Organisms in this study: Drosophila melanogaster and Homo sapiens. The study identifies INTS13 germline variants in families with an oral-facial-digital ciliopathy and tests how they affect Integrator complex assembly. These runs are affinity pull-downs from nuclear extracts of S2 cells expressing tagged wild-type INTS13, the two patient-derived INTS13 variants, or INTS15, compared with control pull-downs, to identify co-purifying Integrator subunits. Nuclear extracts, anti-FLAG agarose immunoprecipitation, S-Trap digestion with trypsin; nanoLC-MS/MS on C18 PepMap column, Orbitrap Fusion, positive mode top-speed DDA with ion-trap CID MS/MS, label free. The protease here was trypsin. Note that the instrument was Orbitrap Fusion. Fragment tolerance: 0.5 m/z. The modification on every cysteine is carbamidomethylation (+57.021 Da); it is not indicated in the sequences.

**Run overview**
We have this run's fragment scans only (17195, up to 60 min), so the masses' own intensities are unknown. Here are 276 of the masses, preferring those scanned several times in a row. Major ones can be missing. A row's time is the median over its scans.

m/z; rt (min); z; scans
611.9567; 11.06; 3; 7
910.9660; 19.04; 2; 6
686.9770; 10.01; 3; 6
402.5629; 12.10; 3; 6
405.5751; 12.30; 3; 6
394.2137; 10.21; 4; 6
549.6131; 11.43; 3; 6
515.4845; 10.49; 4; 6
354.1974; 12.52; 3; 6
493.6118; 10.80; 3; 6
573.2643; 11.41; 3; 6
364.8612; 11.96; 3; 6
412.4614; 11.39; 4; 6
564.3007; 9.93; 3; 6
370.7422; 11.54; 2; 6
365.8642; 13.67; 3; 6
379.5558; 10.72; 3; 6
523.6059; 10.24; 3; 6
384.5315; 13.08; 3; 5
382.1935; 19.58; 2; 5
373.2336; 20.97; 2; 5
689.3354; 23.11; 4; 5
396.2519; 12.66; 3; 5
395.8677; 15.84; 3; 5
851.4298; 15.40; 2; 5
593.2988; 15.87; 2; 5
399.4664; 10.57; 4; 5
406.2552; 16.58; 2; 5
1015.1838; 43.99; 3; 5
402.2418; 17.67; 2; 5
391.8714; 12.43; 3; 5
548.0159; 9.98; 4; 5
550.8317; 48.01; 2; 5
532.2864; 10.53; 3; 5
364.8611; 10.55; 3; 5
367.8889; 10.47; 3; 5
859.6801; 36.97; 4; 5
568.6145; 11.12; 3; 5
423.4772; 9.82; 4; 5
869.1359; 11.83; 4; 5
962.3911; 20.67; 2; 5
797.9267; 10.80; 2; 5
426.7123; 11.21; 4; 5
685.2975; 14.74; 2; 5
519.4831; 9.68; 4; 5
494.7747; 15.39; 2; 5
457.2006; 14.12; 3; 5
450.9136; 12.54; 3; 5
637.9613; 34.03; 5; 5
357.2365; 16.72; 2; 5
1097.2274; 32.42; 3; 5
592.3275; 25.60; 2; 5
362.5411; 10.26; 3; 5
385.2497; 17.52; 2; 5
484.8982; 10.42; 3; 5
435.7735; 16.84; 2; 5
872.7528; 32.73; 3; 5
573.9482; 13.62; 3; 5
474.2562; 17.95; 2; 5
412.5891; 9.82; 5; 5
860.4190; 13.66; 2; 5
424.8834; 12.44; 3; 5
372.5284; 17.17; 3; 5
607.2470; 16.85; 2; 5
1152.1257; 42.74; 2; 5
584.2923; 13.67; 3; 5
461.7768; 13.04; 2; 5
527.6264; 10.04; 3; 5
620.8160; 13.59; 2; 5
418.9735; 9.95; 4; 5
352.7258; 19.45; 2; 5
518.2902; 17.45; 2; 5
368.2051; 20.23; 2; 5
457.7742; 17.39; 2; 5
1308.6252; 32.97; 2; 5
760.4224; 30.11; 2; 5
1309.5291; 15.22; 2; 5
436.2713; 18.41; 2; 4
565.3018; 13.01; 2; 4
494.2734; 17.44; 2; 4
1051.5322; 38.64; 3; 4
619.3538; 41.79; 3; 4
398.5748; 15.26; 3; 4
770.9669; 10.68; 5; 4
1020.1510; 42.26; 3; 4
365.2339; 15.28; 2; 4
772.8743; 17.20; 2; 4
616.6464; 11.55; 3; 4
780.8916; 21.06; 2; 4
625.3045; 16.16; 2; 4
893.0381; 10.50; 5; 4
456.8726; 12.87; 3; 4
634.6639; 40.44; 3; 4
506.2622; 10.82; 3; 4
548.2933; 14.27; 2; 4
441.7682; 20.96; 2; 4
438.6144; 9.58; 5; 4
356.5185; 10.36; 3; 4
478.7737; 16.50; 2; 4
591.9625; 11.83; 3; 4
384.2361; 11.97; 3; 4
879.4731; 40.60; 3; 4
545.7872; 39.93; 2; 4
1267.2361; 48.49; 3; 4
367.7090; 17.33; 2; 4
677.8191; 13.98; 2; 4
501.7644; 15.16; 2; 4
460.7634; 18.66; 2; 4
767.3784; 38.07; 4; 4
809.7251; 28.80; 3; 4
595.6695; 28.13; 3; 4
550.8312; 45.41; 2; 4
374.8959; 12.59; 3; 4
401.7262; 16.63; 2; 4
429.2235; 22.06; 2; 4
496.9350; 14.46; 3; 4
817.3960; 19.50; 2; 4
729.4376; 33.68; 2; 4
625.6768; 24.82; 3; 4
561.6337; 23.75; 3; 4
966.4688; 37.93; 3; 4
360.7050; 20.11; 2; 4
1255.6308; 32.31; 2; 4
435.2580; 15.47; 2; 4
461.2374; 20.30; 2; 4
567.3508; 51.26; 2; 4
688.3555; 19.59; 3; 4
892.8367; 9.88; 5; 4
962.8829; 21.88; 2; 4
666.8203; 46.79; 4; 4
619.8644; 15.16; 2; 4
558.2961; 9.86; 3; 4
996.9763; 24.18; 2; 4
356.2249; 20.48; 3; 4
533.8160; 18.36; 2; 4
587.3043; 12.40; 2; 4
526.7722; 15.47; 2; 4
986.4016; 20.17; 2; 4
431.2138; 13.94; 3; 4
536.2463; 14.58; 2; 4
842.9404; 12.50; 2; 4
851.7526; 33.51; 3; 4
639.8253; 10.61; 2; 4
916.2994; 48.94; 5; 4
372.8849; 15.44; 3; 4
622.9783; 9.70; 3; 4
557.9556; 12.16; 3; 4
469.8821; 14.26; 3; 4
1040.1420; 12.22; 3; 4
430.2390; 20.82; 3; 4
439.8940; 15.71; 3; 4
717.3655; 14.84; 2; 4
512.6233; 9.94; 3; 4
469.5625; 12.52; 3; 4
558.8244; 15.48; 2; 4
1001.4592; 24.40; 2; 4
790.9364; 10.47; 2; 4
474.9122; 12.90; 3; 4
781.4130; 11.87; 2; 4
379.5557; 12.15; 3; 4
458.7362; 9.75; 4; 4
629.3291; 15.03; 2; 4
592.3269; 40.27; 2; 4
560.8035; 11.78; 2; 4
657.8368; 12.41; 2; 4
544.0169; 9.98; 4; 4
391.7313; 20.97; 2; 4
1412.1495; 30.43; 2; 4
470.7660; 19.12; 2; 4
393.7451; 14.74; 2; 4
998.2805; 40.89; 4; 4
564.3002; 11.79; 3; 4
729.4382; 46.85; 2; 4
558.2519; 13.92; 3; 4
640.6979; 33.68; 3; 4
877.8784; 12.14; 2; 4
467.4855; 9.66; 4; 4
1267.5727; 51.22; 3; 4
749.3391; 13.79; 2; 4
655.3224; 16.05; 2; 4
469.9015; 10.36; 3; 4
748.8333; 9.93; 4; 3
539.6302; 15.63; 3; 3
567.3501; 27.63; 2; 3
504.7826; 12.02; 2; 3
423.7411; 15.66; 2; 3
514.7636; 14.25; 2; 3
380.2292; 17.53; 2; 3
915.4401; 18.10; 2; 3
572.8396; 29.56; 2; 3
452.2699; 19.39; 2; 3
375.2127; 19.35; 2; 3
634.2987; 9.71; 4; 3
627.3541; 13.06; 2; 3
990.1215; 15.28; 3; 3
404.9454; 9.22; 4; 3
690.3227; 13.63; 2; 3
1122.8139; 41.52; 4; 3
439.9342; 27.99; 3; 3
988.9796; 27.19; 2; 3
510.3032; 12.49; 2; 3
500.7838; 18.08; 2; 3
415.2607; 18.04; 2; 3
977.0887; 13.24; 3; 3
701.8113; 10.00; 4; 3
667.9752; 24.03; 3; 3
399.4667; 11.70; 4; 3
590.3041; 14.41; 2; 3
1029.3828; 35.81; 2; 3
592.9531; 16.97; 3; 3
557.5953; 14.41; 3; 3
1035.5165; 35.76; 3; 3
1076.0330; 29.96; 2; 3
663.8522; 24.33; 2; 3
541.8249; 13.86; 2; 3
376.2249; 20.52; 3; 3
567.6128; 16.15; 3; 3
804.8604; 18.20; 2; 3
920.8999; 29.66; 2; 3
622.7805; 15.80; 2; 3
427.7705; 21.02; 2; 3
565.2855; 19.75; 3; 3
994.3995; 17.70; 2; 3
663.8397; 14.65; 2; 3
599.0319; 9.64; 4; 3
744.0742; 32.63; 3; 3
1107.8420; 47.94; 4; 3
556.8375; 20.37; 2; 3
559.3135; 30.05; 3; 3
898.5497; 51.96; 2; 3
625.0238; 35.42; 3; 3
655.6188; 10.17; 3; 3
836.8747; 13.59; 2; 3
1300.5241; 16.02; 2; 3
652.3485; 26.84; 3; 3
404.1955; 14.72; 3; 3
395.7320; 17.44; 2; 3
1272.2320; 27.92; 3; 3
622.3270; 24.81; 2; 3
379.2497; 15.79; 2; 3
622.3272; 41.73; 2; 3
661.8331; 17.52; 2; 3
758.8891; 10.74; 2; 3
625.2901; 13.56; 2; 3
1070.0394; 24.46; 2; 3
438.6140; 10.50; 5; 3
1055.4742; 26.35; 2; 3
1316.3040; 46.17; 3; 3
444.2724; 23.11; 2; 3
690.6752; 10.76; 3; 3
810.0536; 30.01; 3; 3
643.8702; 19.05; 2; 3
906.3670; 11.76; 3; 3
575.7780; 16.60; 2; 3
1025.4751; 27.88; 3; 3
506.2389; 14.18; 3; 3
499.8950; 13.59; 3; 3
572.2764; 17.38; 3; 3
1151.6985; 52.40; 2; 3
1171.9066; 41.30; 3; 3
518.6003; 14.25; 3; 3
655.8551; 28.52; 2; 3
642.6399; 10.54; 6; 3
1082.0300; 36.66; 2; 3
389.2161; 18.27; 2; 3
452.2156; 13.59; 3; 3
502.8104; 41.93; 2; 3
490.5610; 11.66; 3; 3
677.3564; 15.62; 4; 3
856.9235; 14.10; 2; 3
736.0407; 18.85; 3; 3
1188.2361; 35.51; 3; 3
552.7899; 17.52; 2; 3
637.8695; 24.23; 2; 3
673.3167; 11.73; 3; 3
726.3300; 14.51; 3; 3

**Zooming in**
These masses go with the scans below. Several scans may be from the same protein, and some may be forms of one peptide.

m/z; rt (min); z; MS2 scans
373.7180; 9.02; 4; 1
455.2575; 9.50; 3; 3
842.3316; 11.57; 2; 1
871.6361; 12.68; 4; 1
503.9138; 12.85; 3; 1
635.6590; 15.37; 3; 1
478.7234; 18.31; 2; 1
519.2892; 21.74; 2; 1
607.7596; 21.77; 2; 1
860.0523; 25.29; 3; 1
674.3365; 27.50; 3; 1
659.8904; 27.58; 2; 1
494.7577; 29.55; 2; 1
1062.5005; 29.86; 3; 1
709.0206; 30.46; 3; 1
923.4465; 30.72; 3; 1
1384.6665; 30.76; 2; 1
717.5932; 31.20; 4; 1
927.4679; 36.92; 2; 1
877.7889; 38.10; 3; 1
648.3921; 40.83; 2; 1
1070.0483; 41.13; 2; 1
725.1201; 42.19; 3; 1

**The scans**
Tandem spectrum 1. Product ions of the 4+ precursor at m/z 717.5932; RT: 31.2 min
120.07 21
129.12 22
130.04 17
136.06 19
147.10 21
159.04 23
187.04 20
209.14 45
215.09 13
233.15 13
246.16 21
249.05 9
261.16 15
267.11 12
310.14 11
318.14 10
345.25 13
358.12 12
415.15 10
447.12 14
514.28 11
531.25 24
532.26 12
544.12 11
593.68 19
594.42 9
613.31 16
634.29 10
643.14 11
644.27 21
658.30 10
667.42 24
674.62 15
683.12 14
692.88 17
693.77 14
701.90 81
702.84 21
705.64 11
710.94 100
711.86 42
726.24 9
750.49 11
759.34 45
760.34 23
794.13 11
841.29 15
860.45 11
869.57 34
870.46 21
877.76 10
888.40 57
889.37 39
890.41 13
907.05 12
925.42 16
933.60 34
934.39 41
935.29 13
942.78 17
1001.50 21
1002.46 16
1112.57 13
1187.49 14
Top hit: AHTEEDFREAFSPYGEIEDIWVVK
How sure: 99%
Close rivals: none found
Source protein: RE70333p (cg1316, Q9VZE4)
Marked peaks: 147.10 -> y1; 246.16 -> y2; 345.25 -> y3; 531.25 -> y4; 644.27 -> y5; 759.34 -> y6; 888.40 -> y7; 1001.50 -> y8; 1187.49 -> y10; 594.42 -> y10²⁺; 209.14 -> b2; 310.14 -> b3; 683.12 -> b6; 593.68 -> b10²⁺; 667.42 -> b11²⁺; 710.94 -> b12²⁺; 869.57 -> b15²⁺; 934.39 -> b16²⁺; 514.28 -> y4-NH3; 701.90 -> b12-H2O²⁺; 750.49 -> b13-H2O²⁺; 860.45 -> b15-H2O²⁺; 841.29 -> y14²⁺ or b14²⁺; 1112.57 -> b19²⁺ or y9-H2O; 120.07 -> Imm-F; 136.06 -> Imm-Y; 159.04 -> Imm-W; 760.34 -> y6+i; 889.37 -> y7+i; 1002.46 -> y8+i

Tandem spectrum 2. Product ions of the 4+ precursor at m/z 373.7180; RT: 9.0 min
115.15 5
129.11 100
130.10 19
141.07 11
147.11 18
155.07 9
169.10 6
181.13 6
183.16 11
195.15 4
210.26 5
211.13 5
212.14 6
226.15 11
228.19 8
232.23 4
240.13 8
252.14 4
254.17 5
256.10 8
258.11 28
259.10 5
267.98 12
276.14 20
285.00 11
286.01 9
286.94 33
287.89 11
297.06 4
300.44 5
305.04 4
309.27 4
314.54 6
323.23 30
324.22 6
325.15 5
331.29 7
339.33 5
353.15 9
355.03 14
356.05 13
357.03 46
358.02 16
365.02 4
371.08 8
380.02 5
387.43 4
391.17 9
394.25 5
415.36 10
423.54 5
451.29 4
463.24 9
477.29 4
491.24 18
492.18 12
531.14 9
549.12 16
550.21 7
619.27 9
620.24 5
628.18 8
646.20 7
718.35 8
Top hit: KVKPPKPAPGTDEK
How sure: 99%
Close rivals: none found
Source protein: U1 small nuclear ribonucleoprotein A (snf, P43332)
Marked peaks: 147.11 -> y1; 276.14 -> y2; 391.17 -> y3; 492.18 -> y4; 549.12 -> y5; 646.20 -> y6; 228.19 -> b2; 129.11 -> y1-H2O; 258.11 -> y2-H2O; 211.13 -> b2-NH3

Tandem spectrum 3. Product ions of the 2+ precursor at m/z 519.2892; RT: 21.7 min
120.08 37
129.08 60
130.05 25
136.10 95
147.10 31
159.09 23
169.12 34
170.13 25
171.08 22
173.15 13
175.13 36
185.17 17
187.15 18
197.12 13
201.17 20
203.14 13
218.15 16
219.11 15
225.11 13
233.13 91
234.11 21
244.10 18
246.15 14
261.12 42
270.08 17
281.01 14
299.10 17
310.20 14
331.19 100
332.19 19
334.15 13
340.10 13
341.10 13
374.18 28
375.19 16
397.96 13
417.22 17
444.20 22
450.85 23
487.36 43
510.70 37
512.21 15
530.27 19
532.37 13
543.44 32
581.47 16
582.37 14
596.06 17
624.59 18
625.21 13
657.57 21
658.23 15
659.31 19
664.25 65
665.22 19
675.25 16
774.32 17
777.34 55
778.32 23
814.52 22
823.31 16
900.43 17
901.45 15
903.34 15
Top hit: M[+15.9949]LLGYLPSK
How sure: 99%
Close rivals: none found
Source protein: PCI domain-containing protein 2 homolog (PCID2, Q9VTL1)
Marked peaks: 147.10 -> y1; 234.11 -> y2; 331.19 -> y3; 444.20 -> y4; 664.25 -> y6; 777.34 -> y7; 261.12 -> b2; 374.18 -> b3; 129.08 -> y1-H2O; 120.08 -> a1; 233.13 -> a2; 136.10 -> Imm-Y; 665.22 -> y6+i; 778.32 -> y7+i

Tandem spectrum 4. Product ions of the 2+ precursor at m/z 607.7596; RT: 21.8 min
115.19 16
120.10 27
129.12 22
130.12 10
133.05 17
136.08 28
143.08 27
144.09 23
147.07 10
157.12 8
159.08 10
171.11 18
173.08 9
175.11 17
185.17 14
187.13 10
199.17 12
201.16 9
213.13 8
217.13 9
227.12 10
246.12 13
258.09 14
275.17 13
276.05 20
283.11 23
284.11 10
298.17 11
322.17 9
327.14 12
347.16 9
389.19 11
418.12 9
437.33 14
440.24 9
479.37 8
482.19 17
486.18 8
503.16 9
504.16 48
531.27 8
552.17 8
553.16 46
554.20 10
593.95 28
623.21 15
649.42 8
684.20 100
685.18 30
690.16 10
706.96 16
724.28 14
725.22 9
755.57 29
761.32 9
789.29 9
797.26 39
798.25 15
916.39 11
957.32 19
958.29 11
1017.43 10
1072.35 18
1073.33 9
Top hit: AADCIMACFR
How sure: 99%
Close rivals: none found
Source protein: PCI domain-containing protein 2 homolog (PCID2, Q9VTL1)
Marked peaks: 175.11 -> y1; 322.17 -> y2; 482.19 -> y3; 553.16 -> y4; 684.20 -> y5; 797.26 -> y6; 957.32 -> y7; 479.37 -> y7²⁺; 1072.35 -> y8; 143.08 -> b2; 258.09 -> b3; 418.12 -> b4; 531.27 -> b5; 157.12 -> y1-H2O; 503.16 -> a5; 120.10 -> Imm-F; 554.20 -> y4+i; 685.18 -> y5+i; 798.25 -> y6+i; 958.29 -> y7+i; 1073.33 -> y8+i

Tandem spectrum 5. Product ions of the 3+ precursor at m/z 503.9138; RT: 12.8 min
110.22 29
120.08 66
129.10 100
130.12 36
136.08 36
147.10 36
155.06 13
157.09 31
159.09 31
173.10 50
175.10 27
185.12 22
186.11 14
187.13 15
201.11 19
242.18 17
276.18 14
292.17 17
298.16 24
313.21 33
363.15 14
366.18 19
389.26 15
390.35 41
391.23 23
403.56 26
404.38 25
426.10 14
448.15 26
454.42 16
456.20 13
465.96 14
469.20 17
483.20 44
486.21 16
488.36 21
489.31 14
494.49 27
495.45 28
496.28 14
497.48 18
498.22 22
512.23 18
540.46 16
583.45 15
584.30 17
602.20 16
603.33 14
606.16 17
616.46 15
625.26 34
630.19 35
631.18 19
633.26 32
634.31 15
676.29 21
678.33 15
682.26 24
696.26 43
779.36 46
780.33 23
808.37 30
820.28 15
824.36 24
Top hit: HCQGFTPGHVLEK
How sure: 99%
Close rivals: none found
Source protein: PCI domain-containing protein 2 homolog (PCID2, Q9VTL1)
Marked peaks: 147.10 -> y1; 276.18 -> y2; 389.26 -> y3; 488.36 -> y4; 625.26 -> y5; 313.21 -> y5²⁺; 779.36 -> y7; 390.35 -> y7²⁺; 426.10 -> b3; 483.20 -> b4; 242.18 -> b4²⁺; 630.19 -> b5; 366.18 -> b6²⁺; 129.10 -> y1-H2O; 602.20 -> a5; 682.26 -> y6 or b12²⁺; 120.08 -> Imm-F; 780.33 -> y7+i

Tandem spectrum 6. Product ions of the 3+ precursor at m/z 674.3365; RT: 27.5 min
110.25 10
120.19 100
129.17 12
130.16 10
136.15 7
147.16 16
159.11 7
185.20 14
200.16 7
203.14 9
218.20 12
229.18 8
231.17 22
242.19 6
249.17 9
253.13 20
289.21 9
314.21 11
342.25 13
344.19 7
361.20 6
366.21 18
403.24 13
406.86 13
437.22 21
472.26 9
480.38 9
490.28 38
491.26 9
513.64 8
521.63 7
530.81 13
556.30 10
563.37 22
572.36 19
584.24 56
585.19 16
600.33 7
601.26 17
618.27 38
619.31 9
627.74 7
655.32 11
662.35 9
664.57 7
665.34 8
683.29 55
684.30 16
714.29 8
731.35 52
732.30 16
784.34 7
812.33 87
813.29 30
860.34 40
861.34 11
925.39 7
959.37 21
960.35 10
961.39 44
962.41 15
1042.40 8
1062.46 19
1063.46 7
Top hit: HDIAFVEFTTELQSNAAK
How sure: 99%
Close rivals: none found
Source protein: U1 small nuclear ribonucleoprotein A (snf, P43332)
Marked peaks: 147.16 -> y1; 218.20 -> y2; 289.21 -> y3; 403.24 -> y4; 490.28 -> y5; 618.27 -> y6; 731.35 -> y7; 860.34 -> y8; 961.39 -> y9; 1062.46 -> y10; 253.13 -> b2; 366.21 -> b3; 437.22 -> b4; 584.24 -> b5; 683.29 -> b6; 342.25 -> b6²⁺; 812.33 -> b7; 406.86 -> b7²⁺; 959.37 -> b8; 480.38 -> b8²⁺; 530.81 -> b9²⁺; 200.16 -> y2-H2O; 600.33 -> y6-H2O; 601.26 -> y6-NH3; 714.29 -> y7-NH3; 665.34 -> b6-H2O; 1042.40 -> b9-H2O; 521.63 -> b9-H2O²⁺; 572.36 -> b10-H2O²⁺; 655.32 -> a6; 472.26 -> y5-H2O or y9-H2O²⁺; 120.19 -> Imm-F; 491.26 -> y5+i; 585.19 -> b5+i; 619.31 -> y6+i; 684.30 -> b6+i; 732.30 -> y7+i; 813.29 -> b7+i; 861.34 -> y8+i; 960.35 -> b8+i; 962.41 -> y9+i; 1063.46 -> y10+i

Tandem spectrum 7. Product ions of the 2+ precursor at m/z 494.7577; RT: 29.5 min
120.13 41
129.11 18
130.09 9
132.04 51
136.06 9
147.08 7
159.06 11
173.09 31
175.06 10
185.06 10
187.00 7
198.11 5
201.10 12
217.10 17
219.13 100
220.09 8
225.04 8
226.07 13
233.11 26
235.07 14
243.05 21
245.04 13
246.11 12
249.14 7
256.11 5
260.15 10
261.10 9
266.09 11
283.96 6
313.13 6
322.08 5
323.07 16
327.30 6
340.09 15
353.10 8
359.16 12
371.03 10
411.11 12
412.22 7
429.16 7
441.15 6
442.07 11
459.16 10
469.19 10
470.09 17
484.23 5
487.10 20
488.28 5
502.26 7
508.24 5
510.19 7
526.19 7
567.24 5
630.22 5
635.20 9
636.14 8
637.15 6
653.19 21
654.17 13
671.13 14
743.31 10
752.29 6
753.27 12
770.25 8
Top hit: QNPFPSVSL
How sure: 99%
Close rivals: none found
Source protein: PCI domain-containing protein 2 homolog (PCID2, Q9VTL1)
Marked peaks: 132.04 -> y1; 219.13 -> y2; 502.26 -> y5; 243.05 -> b2; 340.09 -> b3; 487.10 -> b4; 770.25 -> b7; 201.10 -> y2-H2O; 484.23 -> y5-H2O; 225.04 -> b2-H2O; 226.07 -> b2-NH3; 322.08 -> b3-H2O; 323.07 -> b3-NH3; 469.19 -> b4-H2O; 470.09 -> b4-NH3; 567.24 -> b5-NH3; 653.19 -> b6-H2O; 752.29 -> b7-H2O; 753.27 -> b7-NH3; 459.16 -> a4; 120.13 -> Imm-F; 488.28 -> b4+i

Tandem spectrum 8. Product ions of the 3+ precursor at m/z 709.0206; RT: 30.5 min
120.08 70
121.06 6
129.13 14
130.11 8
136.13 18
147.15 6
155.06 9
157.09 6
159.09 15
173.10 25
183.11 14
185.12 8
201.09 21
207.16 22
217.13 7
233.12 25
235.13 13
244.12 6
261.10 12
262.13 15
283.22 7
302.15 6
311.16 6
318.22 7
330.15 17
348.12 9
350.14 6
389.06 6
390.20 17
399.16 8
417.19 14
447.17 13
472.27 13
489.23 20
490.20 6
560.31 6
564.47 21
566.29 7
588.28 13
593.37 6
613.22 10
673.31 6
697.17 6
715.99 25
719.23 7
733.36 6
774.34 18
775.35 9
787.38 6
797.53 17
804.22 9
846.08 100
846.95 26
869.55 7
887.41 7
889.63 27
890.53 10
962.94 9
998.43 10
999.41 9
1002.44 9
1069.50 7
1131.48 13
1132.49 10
Top hit: EAFSPYGEIEDIWVVKDK
How sure: 99%
Close rivals: none found
Source protein: RE70333p (cg1316, Q9VZE4)
Marked peaks: 147.15 -> y1; 262.13 -> y2; 390.20 -> y3; 489.23 -> y4; 588.28 -> y5; 774.34 -> y6; 887.41 -> y7; 1002.44 -> y8; 1131.48 -> y9; 566.29 -> y9²⁺; 715.99 -> y12²⁺; 797.53 -> y13²⁺; 846.08 -> y14²⁺; 564.47 -> y14³⁺; 889.63 -> y15²⁺; 593.37 -> y15³⁺; 962.94 -> y16²⁺; 998.43 -> y17²⁺; 201.09 -> b2; 348.12 -> b3; 129.13 -> y1-H2O; 244.12 -> y2-H2O; 869.55 -> y7-H2O; 183.11 -> b2-H2O; 330.15 -> b3-H2O; 417.19 -> b4-H2O; 173.10 -> a2; 120.08 -> Imm-F; 136.13 -> Imm-Y; 159.09 -> Imm-W; 490.20 -> y4+i; 775.35 -> y6+i; 1132.49 -> y9+i

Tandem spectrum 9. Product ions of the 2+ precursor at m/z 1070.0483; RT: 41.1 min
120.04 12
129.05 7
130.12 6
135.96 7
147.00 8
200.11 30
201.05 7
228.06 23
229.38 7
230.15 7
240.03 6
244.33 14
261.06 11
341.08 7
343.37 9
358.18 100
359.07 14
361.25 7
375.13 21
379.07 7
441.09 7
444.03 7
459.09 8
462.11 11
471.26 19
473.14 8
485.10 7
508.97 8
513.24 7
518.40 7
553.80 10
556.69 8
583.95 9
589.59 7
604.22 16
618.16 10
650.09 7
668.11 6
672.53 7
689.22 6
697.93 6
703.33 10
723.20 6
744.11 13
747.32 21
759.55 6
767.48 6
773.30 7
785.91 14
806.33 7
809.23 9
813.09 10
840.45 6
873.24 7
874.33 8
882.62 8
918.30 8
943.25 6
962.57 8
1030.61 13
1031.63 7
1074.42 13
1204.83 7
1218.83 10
Top hit: NIFSCWSGLIDVYLLPNK
How sure: 99%
Close rivals: none found
Source protein: RE70333p (cg1316, Q9VZE4)
Marked peaks: 147.00 -> y1; 261.06 -> y2; 358.18 -> y3; 471.26 -> y4; 747.32 -> y6; 1074.42 -> y9; 759.55 -> y13²⁺; 228.06 -> b2; 375.13 -> b3; 462.11 -> b4; 129.05 -> y1-H2O; 341.08 -> y3-NH3; 444.03 -> b4-H2O; 604.22 -> b5-H2O; 200.11 -> a2; 120.04 -> Imm-F; 135.96 -> Imm-Y; 359.07 -> y3+i

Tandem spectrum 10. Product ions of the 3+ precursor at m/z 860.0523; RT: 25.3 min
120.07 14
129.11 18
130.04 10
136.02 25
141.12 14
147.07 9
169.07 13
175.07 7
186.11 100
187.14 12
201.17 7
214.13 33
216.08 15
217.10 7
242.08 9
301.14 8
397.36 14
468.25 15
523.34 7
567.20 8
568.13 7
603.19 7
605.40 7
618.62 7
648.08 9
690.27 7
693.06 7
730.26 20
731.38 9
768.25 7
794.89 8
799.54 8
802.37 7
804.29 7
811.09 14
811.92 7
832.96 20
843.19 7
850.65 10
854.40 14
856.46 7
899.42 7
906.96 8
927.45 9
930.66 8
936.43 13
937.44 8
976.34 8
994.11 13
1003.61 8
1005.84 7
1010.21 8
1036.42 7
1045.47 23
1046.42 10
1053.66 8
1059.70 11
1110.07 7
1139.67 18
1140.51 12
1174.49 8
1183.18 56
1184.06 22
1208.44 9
Top hit: NVSCMDCLKDFYGEEYVAHIK
How sure: 99%
Close rivals: none found
Source protein: CG12909 protein (CG12909, A0AP71)
Marked peaks: 147.07 -> y1; 397.36 -> y3; 468.25 -> y4; 567.20 -> y5; 730.26 -> y6; 1045.47 -> y9; 523.34 -> y9²⁺; 856.46 -> y14²⁺; 936.43 -> y15²⁺; 994.11 -> y16²⁺; 1059.70 -> y17²⁺; 1139.67 -> y18²⁺; 1183.18 -> y19²⁺; 214.13 -> b2; 301.14 -> b3; 129.11 -> y1-H2O; 242.08 -> y2-H2O; 927.45 -> y15-H2O²⁺; 690.27 -> b6-NH3; 603.19 -> b10-H2O²⁺; 186.11 -> a2; 1208.44 -> y10 or b20-NH3²⁺; 854.40 -> p-H2O³⁺; 120.07 -> Imm-F; 136.02 -> Imm-Y; 731.38 -> y6+i; 1046.42 -> y9+i

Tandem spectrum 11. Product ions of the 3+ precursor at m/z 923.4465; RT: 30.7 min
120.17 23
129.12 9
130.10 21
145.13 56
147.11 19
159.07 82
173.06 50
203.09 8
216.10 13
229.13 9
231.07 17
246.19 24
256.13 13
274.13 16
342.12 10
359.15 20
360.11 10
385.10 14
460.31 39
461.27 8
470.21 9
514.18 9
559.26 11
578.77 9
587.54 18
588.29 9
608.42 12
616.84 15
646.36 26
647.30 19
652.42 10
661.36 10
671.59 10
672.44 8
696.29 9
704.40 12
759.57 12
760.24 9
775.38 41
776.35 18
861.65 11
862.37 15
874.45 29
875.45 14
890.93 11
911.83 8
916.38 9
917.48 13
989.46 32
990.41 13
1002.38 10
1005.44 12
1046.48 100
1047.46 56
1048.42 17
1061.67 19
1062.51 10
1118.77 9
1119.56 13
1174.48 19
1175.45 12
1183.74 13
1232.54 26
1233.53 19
Top hit: TATEEDIREEFSQWGDVESVTIVK
How sure: 99%
Close rivals: none found
Source protein: RE70333p (cg1316, Q9VZE4)
Marked peaks: 147.11 -> y1; 246.19 -> y2; 359.15 -> y3; 460.31 -> y4; 559.26 -> y5; 646.36 -> y6; 775.38 -> y7; 874.45 -> y8; 989.46 -> y9; 1046.48 -> y10; 1232.54 -> y11; 616.84 -> y11²⁺; 1005.44 -> y17²⁺; 1061.67 -> y18²⁺; 1119.56 -> y19²⁺; 1183.74 -> y20²⁺; 173.06 -> b2; 274.13 -> b3; 760.24 -> b7; 916.38 -> b8; 1174.48 -> b10; 661.36 -> b11²⁺; 229.13 -> y2-NH3; 256.13 -> b3-H2O; 385.10 -> b4-H2O; 514.18 -> b5-H2O; 145.13 -> a2; 862.37 -> y15²⁺ or b14²⁺; 917.48 -> p-H2O³⁺; 120.17 -> Imm-F; 159.07 -> Imm-W; 461.27 -> y4+i; 776.35 -> y7+i; 875.45 -> y8+i; 990.41 -> y9+i; 1047.46 -> y10+i; 1175.45 -> b10+i; 1233.53 -> y11+i

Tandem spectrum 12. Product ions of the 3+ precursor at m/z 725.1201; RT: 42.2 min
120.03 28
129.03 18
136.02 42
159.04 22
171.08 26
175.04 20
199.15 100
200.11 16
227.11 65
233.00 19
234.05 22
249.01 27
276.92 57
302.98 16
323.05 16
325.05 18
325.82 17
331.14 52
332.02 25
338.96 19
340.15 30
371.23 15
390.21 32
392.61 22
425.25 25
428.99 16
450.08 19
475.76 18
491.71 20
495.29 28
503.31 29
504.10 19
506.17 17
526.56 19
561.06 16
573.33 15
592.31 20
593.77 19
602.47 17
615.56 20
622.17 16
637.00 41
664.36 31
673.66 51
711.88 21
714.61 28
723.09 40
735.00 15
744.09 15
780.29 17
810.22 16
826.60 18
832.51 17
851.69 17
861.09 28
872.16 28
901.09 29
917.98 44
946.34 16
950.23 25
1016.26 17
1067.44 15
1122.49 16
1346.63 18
Against scan 3, this peptide measures about 1135.77 Da heavier. Shared peaks include scan 3's y2, y3 and y6.
Top hit: LILIYLVPVKMLLGYLPSK
How sure: 90%
Close rivals: none found
Source protein: PCI domain-containing protein 2 homolog (PCID2, Q9VTL1)
Marked peaks: 234.05 -> y2; 331.14 -> y3; 664.36 -> y6; 673.66 -> y12²⁺; 723.09 -> y13²⁺; 861.09 -> y15²⁺; 917.98 -> y16²⁺; 227.11 -> b2; 340.15 -> b3; 129.03 -> y1-H2O; 199.15 -> a2; 425.25 -> a4; 136.02 -> Imm-Y

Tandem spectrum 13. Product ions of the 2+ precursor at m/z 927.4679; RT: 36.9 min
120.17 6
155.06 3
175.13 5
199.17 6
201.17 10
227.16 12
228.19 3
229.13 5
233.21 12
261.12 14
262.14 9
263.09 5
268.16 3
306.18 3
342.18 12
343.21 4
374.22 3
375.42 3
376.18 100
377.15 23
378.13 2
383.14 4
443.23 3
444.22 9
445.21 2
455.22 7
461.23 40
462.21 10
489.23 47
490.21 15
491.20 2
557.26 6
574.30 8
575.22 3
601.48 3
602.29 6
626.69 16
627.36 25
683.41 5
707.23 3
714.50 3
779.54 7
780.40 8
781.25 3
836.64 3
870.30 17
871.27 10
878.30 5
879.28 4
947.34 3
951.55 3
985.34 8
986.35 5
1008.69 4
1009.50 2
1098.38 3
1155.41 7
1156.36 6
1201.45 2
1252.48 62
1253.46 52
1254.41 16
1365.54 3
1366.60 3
Top hit: LFDIIPGLDYCQIMR
How sure: 99%
Close rivals: none found
Source protein: RE70333p (cg1316, Q9VZE4)
Marked peaks: 175.13 -> y1; 306.18 -> y2; 707.23 -> y5; 870.30 -> y6; 985.34 -> y7; 1098.38 -> y8; 1155.41 -> y9; 1252.48 -> y10; 626.69 -> y10²⁺; 1365.54 -> y11; 683.41 -> y11²⁺; 261.12 -> b2; 376.18 -> b3; 489.23 -> b4; 602.29 -> b5; 233.21 -> a2; 461.23 -> a4; 574.30 -> a5; 377.15 -> b3+i; 490.21 -> b4+i; 871.27 -> y6+i; 986.35 -> y7+i; 1156.36 -> y9+i; 1253.46 -> y10+i; 1366.60 -> y11+i

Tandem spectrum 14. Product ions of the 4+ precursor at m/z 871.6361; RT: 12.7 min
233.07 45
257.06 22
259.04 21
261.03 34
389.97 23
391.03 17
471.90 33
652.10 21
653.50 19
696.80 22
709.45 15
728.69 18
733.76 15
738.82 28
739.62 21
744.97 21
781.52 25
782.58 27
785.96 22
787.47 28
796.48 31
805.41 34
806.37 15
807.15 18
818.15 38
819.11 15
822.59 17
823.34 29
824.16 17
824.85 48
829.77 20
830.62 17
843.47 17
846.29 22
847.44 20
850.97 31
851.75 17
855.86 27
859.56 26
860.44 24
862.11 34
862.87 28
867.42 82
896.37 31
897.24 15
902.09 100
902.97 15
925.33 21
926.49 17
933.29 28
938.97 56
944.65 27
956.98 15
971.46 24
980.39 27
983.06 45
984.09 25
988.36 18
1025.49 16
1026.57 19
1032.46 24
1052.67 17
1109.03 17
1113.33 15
Top hit: no confident match

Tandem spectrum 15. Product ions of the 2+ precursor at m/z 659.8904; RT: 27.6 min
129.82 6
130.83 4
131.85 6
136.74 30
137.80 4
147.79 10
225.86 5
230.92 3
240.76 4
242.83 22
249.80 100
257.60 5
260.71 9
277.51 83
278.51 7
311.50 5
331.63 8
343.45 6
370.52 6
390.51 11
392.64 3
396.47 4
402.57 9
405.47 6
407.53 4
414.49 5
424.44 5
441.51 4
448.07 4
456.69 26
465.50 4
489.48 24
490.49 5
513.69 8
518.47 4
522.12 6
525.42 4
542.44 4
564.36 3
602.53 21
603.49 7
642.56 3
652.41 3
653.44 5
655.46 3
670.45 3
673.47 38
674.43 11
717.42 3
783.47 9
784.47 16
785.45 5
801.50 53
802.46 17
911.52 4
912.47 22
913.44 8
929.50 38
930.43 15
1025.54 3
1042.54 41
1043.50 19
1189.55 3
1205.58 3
Top hit: LYLQQALSAAIK
How sure: 99%
Close rivals: none found
Source protein: FI07225p (Ski6, Q9VK19)
Marked peaks: 331.63 -> y3; 402.57 -> y4; 489.48 -> y5; 602.53 -> y6; 673.47 -> y7; 801.50 -> y8; 929.50 -> y9; 465.50 -> y9²⁺; 1042.54 -> y10; 522.12 -> y10²⁺; 277.51 -> b2; 390.51 -> b3; 518.47 -> b4; 717.42 -> b6; 655.46 -> y7-H2O; 783.47 -> y8-H2O; 784.47 -> y8-NH3; 456.69 -> y9-H2O²⁺; 674.43 -> y7+i; 785.45 -> y8-NH3+i; 802.46 -> y8+i; 930.43 -> y9+i; 1043.50 -> y10+i

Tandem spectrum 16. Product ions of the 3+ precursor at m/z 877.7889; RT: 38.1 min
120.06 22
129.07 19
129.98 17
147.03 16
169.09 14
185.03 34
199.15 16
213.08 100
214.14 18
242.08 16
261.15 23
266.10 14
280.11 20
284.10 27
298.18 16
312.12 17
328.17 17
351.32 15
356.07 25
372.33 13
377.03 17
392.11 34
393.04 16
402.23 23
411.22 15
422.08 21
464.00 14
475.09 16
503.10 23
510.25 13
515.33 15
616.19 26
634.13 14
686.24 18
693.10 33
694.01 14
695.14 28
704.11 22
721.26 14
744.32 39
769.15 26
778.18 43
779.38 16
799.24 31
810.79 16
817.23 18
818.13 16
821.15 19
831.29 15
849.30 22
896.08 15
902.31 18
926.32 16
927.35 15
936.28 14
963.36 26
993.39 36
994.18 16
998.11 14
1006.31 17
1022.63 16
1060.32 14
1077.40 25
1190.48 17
Top hit: LVVPEEFLQICLLNNAGSEIMNK
How sure: 99%
Close rivals: none found
Source protein: Leucine-rich repeat, isoform F (LRR, A0A0B4KEE7)
Marked peaks: 147.03 -> y1; 261.15 -> y2; 392.11 -> y3; 634.13 -> y5; 721.26 -> y6; 849.30 -> y8; 963.36 -> y9; 1077.40 -> y10; 1190.48 -> y11; 213.08 -> b2; 312.12 -> b3; 129.07 -> y1-H2O; 616.19 -> y5-H2O; 831.29 -> y8-H2O; 185.03 -> a2; 284.10 -> a3; 510.25 -> a5; 778.18 -> y7 or b13²⁺; 120.06 -> Imm-F

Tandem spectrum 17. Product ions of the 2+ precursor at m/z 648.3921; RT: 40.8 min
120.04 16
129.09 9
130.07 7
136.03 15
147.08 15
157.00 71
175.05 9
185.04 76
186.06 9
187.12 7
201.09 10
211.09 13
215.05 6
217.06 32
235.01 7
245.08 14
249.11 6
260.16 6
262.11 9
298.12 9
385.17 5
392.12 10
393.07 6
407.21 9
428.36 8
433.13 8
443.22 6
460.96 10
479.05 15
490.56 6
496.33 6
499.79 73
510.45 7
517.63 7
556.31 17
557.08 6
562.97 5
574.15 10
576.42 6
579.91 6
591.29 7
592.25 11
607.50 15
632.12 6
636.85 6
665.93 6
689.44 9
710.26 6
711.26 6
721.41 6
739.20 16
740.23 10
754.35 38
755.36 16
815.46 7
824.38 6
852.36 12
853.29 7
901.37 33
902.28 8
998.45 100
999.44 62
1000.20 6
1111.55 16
Top hit: AIIPFFSLFLK
How sure: 99%
Close rivals: none found
Source protein: GM09415p (CG4853, Q95S44)
Marked peaks: 147.08 -> y1; 260.16 -> y2; 407.21 -> y3; 754.35 -> y6; 901.37 -> y7; 998.45 -> y8; 499.79 -> y8²⁺; 1111.55 -> y9; 556.31 -> y9²⁺; 185.04 -> b2; 298.12 -> b3; 689.44 -> b6; 129.09 -> y1-H2O; 157.00 -> a2; 120.04 -> Imm-F; 755.36 -> y6+i; 902.28 -> y7+i; 999.44 -> y8+i

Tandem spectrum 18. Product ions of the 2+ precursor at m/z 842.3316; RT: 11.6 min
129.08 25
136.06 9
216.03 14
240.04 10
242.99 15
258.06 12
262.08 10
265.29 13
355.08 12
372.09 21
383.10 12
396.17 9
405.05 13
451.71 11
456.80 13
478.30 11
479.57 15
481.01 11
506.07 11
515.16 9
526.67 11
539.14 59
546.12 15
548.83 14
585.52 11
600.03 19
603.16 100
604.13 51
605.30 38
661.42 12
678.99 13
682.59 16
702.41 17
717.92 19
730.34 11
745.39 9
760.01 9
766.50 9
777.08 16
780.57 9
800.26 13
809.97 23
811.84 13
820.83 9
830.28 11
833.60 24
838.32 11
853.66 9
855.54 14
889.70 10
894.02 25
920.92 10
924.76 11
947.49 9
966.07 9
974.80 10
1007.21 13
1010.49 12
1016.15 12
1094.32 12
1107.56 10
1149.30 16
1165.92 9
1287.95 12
Top hit: GGQEYSNDDDPPM[+15.9949]SR
How sure: 99%
Close rivals: none found
Source protein: RE70333p (cg1316, Q9VZE4)
Marked peaks: 262.08 -> y2; 506.07 -> y4; 603.16 -> y5; 1149.30 -> y10; 242.99 -> b3; 372.09 -> b4; 355.08 -> b4-NH3; 136.06 -> Imm-Y; 604.13 -> y5+i

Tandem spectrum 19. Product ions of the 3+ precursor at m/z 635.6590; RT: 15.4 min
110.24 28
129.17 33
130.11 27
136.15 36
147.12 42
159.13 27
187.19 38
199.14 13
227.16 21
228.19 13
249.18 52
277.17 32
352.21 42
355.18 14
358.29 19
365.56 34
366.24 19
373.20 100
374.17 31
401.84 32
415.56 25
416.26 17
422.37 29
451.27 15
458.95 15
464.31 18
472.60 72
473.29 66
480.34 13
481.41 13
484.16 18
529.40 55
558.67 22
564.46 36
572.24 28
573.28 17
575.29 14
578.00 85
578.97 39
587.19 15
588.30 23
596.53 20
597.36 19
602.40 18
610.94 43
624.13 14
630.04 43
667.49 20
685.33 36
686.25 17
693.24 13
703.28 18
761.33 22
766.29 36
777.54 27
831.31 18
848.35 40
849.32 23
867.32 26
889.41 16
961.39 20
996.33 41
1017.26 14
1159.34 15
Top hit: DVHVQNHNLYIAQPEK
How sure: 99%
Close rivals: none found
Source protein: PCI domain-containing protein 2 homolog (PCID2, Q9VTL1)
Marked peaks: 147.12 -> y1; 373.20 -> y3; 572.24 -> y5; 685.33 -> y6; 848.35 -> y7; 961.39 -> y8; 481.41 -> y8²⁺; 777.54 -> y13²⁺; 564.46 -> y14³⁺; 352.21 -> b3; 451.27 -> b4; 693.24 -> b6; 472.60 -> b8²⁺; 529.40 -> b9²⁺; 610.94 -> b10²⁺; 667.49 -> b11²⁺; 703.28 -> b12²⁺; 587.19 -> b15³⁺; 129.17 -> y1-H2O; 355.18 -> y3-H2O; 484.16 -> y4-NH3; 831.31 -> y7-NH3; 187.19 -> a2 or y3²⁺; 630.04 -> p-H2O³⁺; 110.24 -> Imm-H; 136.15 -> Imm-Y; 374.17 -> y3+i; 686.25 -> y6+i; 849.32 -> y7+i

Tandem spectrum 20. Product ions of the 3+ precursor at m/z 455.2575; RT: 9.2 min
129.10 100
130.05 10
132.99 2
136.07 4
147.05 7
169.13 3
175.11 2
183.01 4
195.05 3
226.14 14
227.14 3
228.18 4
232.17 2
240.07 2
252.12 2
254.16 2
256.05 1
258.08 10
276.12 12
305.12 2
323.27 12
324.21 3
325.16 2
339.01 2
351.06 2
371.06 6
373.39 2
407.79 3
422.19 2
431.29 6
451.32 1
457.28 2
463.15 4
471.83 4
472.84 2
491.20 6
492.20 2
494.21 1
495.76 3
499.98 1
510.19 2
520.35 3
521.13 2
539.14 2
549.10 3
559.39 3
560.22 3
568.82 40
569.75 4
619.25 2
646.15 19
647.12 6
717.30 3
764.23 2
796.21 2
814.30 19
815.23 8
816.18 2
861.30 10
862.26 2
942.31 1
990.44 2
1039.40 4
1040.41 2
Relative to scan 2, the neutral mass is about 128.09 Da lighter. Shared peaks include scan 2's y1, y2, y5 and y6.
Top hit: VKPPKPAPGTDEK
How sure: 99%
Close rivals: none found
Source protein: U1 small nuclear ribonucleoprotein A (snf, P43332)
Marked peaks: 147.05 -> y1; 276.12 -> y2; 549.10 -> y5; 646.15 -> y6; 323.27 -> y6²⁺; 717.30 -> y7; 814.30 -> y8; 407.79 -> y8²⁺; 471.83 -> y9²⁺; 1039.40 -> y10; 520.35 -> y10²⁺; 568.82 -> y11²⁺; 228.18 -> b2; 129.10 -> y1-H2O; 258.08 -> y2-H2O; 1040.41 -> y10+i

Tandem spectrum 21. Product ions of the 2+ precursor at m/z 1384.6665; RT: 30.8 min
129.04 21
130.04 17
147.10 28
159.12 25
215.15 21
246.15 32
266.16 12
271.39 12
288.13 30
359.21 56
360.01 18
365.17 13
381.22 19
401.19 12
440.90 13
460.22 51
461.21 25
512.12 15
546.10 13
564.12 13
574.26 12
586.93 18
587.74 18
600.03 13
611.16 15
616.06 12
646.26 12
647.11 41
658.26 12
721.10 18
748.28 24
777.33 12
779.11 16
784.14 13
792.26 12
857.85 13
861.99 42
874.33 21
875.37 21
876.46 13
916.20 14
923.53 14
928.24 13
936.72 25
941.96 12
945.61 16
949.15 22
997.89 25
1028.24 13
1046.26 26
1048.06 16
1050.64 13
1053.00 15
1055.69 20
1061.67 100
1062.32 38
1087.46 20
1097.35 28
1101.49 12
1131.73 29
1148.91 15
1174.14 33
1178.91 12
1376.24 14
The same neutral mass as scan 11, at another charge and at about the same time. Recurring here: that scan's y1, y2, y3, y4, y6, y8, y10 and y18²⁺.
Top hit: TATEEDIREEFSQWGDVESVTIVK
How sure: 90%
Close rivals: none found
Source protein: RE70333p (cg1316, Q9VZE4)
Marked peaks: 147.10 -> y1; 246.15 -> y2; 359.21 -> y3; 460.22 -> y4; 646.26 -> y6; 874.33 -> y8; 1046.26 -> y10; 1061.67 -> y18²⁺; 647.11 -> b6; 916.20 -> b8; 1174.14 -> b10; 861.99 -> b14²⁺; 1062.32 -> b18²⁺; 129.04 -> y1-H2O; 1028.24 -> b9-NH3; 159.12 -> Imm-W; 360.01 -> y3+i

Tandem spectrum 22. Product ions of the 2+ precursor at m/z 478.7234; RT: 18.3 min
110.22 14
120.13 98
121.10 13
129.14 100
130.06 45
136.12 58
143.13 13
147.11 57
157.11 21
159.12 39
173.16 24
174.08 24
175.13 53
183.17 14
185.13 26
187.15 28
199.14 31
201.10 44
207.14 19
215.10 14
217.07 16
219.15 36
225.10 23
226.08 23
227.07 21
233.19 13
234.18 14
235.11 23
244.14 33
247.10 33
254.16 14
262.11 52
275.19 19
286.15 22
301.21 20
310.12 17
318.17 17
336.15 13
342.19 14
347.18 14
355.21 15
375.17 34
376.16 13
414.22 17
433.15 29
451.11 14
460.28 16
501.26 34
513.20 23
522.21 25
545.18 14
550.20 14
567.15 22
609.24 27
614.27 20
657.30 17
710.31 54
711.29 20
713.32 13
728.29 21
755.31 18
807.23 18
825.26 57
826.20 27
Top hit: MDTSFIDK
How sure: 99%
Close rivals: none found
Source protein: RE70333p (cg1316, Q9VZE4)
Marked peaks: 147.11 -> y1; 262.11 -> y2; 375.17 -> y3; 522.21 -> y4; 609.24 -> y5; 710.31 -> y6; 825.26 -> y7; 247.10 -> b2; 129.14 -> y1-H2O; 219.15 -> a2; 120.13 -> Imm-F; 711.29 -> y6+i; 826.20 -> y7+i

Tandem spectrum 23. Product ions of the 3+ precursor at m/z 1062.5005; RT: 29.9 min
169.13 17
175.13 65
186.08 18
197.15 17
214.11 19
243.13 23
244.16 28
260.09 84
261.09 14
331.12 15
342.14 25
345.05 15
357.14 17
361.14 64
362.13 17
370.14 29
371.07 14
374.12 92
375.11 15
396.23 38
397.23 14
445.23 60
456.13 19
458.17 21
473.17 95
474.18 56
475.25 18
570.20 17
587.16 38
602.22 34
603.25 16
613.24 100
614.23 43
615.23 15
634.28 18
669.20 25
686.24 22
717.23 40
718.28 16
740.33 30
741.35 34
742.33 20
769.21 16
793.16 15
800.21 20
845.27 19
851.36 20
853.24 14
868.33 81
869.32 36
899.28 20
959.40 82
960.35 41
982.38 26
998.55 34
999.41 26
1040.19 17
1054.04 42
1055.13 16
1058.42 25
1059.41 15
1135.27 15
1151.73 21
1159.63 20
Top hit: MQNVPVAQPSCLEVNVSNCVNQDQLWR
How sure: 99%
Close rivals: none found
Source protein: RE70333p (cg1316, Q9VZE4)
Marked peaks: 175.13 -> y1; 361.14 -> y2; 602.22 -> y4; 717.23 -> y5; 845.27 -> y6; 959.40 -> y7; 1058.42 -> y8; 1159.63 -> y19²⁺; 260.09 -> b2; 374.12 -> b3; 473.17 -> b4; 570.20 -> b5; 669.20 -> b6; 740.33 -> b7; 868.33 -> b8; 243.13 -> b2-NH3; 357.14 -> b3-NH3; 851.36 -> b8-NH3; 456.13 -> b4-NH3 or y3-H2O; 362.13 -> y2+i; 375.11 -> b3+i; 603.25 -> y4+i; 718.28 -> y5+i; 869.32 -> b8+i; 960.35 -> y7+i; 1059.41 -> y8+i

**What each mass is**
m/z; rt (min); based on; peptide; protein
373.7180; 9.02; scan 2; KVKPPKPAPGTDEK; snf
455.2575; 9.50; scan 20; VKPPKPAPGTDEK; snf
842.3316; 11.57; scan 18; GGQEYSNDDDPPM[+15.9949]SR; RE70333p (Q9VZE4)
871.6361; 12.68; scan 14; no label; -
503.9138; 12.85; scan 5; HCQGFTPGHVLEK; PCID2
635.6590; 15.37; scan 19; DVHVQNHNLYIAQPEK; PCID2
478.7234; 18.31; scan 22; MDTSFIDK; RE70333p (Q9VZE4)
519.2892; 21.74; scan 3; M[+15.9949]LLGYLPSK; PCID2
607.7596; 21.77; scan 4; AADCIMACFR; PCID2
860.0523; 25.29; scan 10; NVSCMDCLKDFYGEEYVAHIK; CG12909 protein (A0AP71)
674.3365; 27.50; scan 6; HDIAFVEFTTELQSNAAK; snf
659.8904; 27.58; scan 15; LYLQQALSAAIK; Ski6
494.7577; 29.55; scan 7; QNPFPSVSL; PCID2
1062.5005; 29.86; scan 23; MQNVPVAQPSCLEVNVSNCVNQDQLWR; RE70333p (Q9VZE4)
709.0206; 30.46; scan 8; EAFSPYGEIEDIWVVKDK; RE70333p (Q9VZE4)
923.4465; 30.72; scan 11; TATEEDIREEFSQWGDVESVTIVK; RE70333p (Q9VZE4)
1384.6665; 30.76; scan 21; TATEEDIREEFSQWGDVESVTIVK; RE70333p (Q9VZE4)
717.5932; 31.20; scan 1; AHTEEDFREAFSPYGEIEDIWVVK; RE70333p (Q9VZE4)
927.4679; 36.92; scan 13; LFDIIPGLDYCQIMR; RE70333p (Q9VZE4)
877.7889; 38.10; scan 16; LVVPEEFLQICLLNNAGSEIMNK; LRR
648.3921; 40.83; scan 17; AIIPFFSLFLK; GM09415p (Q95S44)
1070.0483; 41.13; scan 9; NIFSCWSGLIDVYLLPNK; RE70333p (Q9VZE4)
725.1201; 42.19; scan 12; LILIYLVPVKMLLGYLPSK; PCID2

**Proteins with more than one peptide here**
- Scans 1, 8, 9, 11, 13, 18, 21, 22 and 23: 8 peptides of RE70333p (cg1316, Q9VZE4). These scans cover residues 15-29, 37-62, 132-155, 258-299, 348-355 and 399-416 of its 470 residues.
- Scans 2, 6 and 20: 3 peptides of U1 small nuclear ribonucleoprotein A (snf, P43332). These scans cover residues 104-117 and 178-195 of its 216 residues.
- Scans 3, 4, 5, 7, 12 and 19: 6 peptides of PCI domain-containing protein 2 homolog (PCID2, Q9VTL1). These scans cover residues 32-47, 126-148, 248-266 and 387-395 of its 395 residues.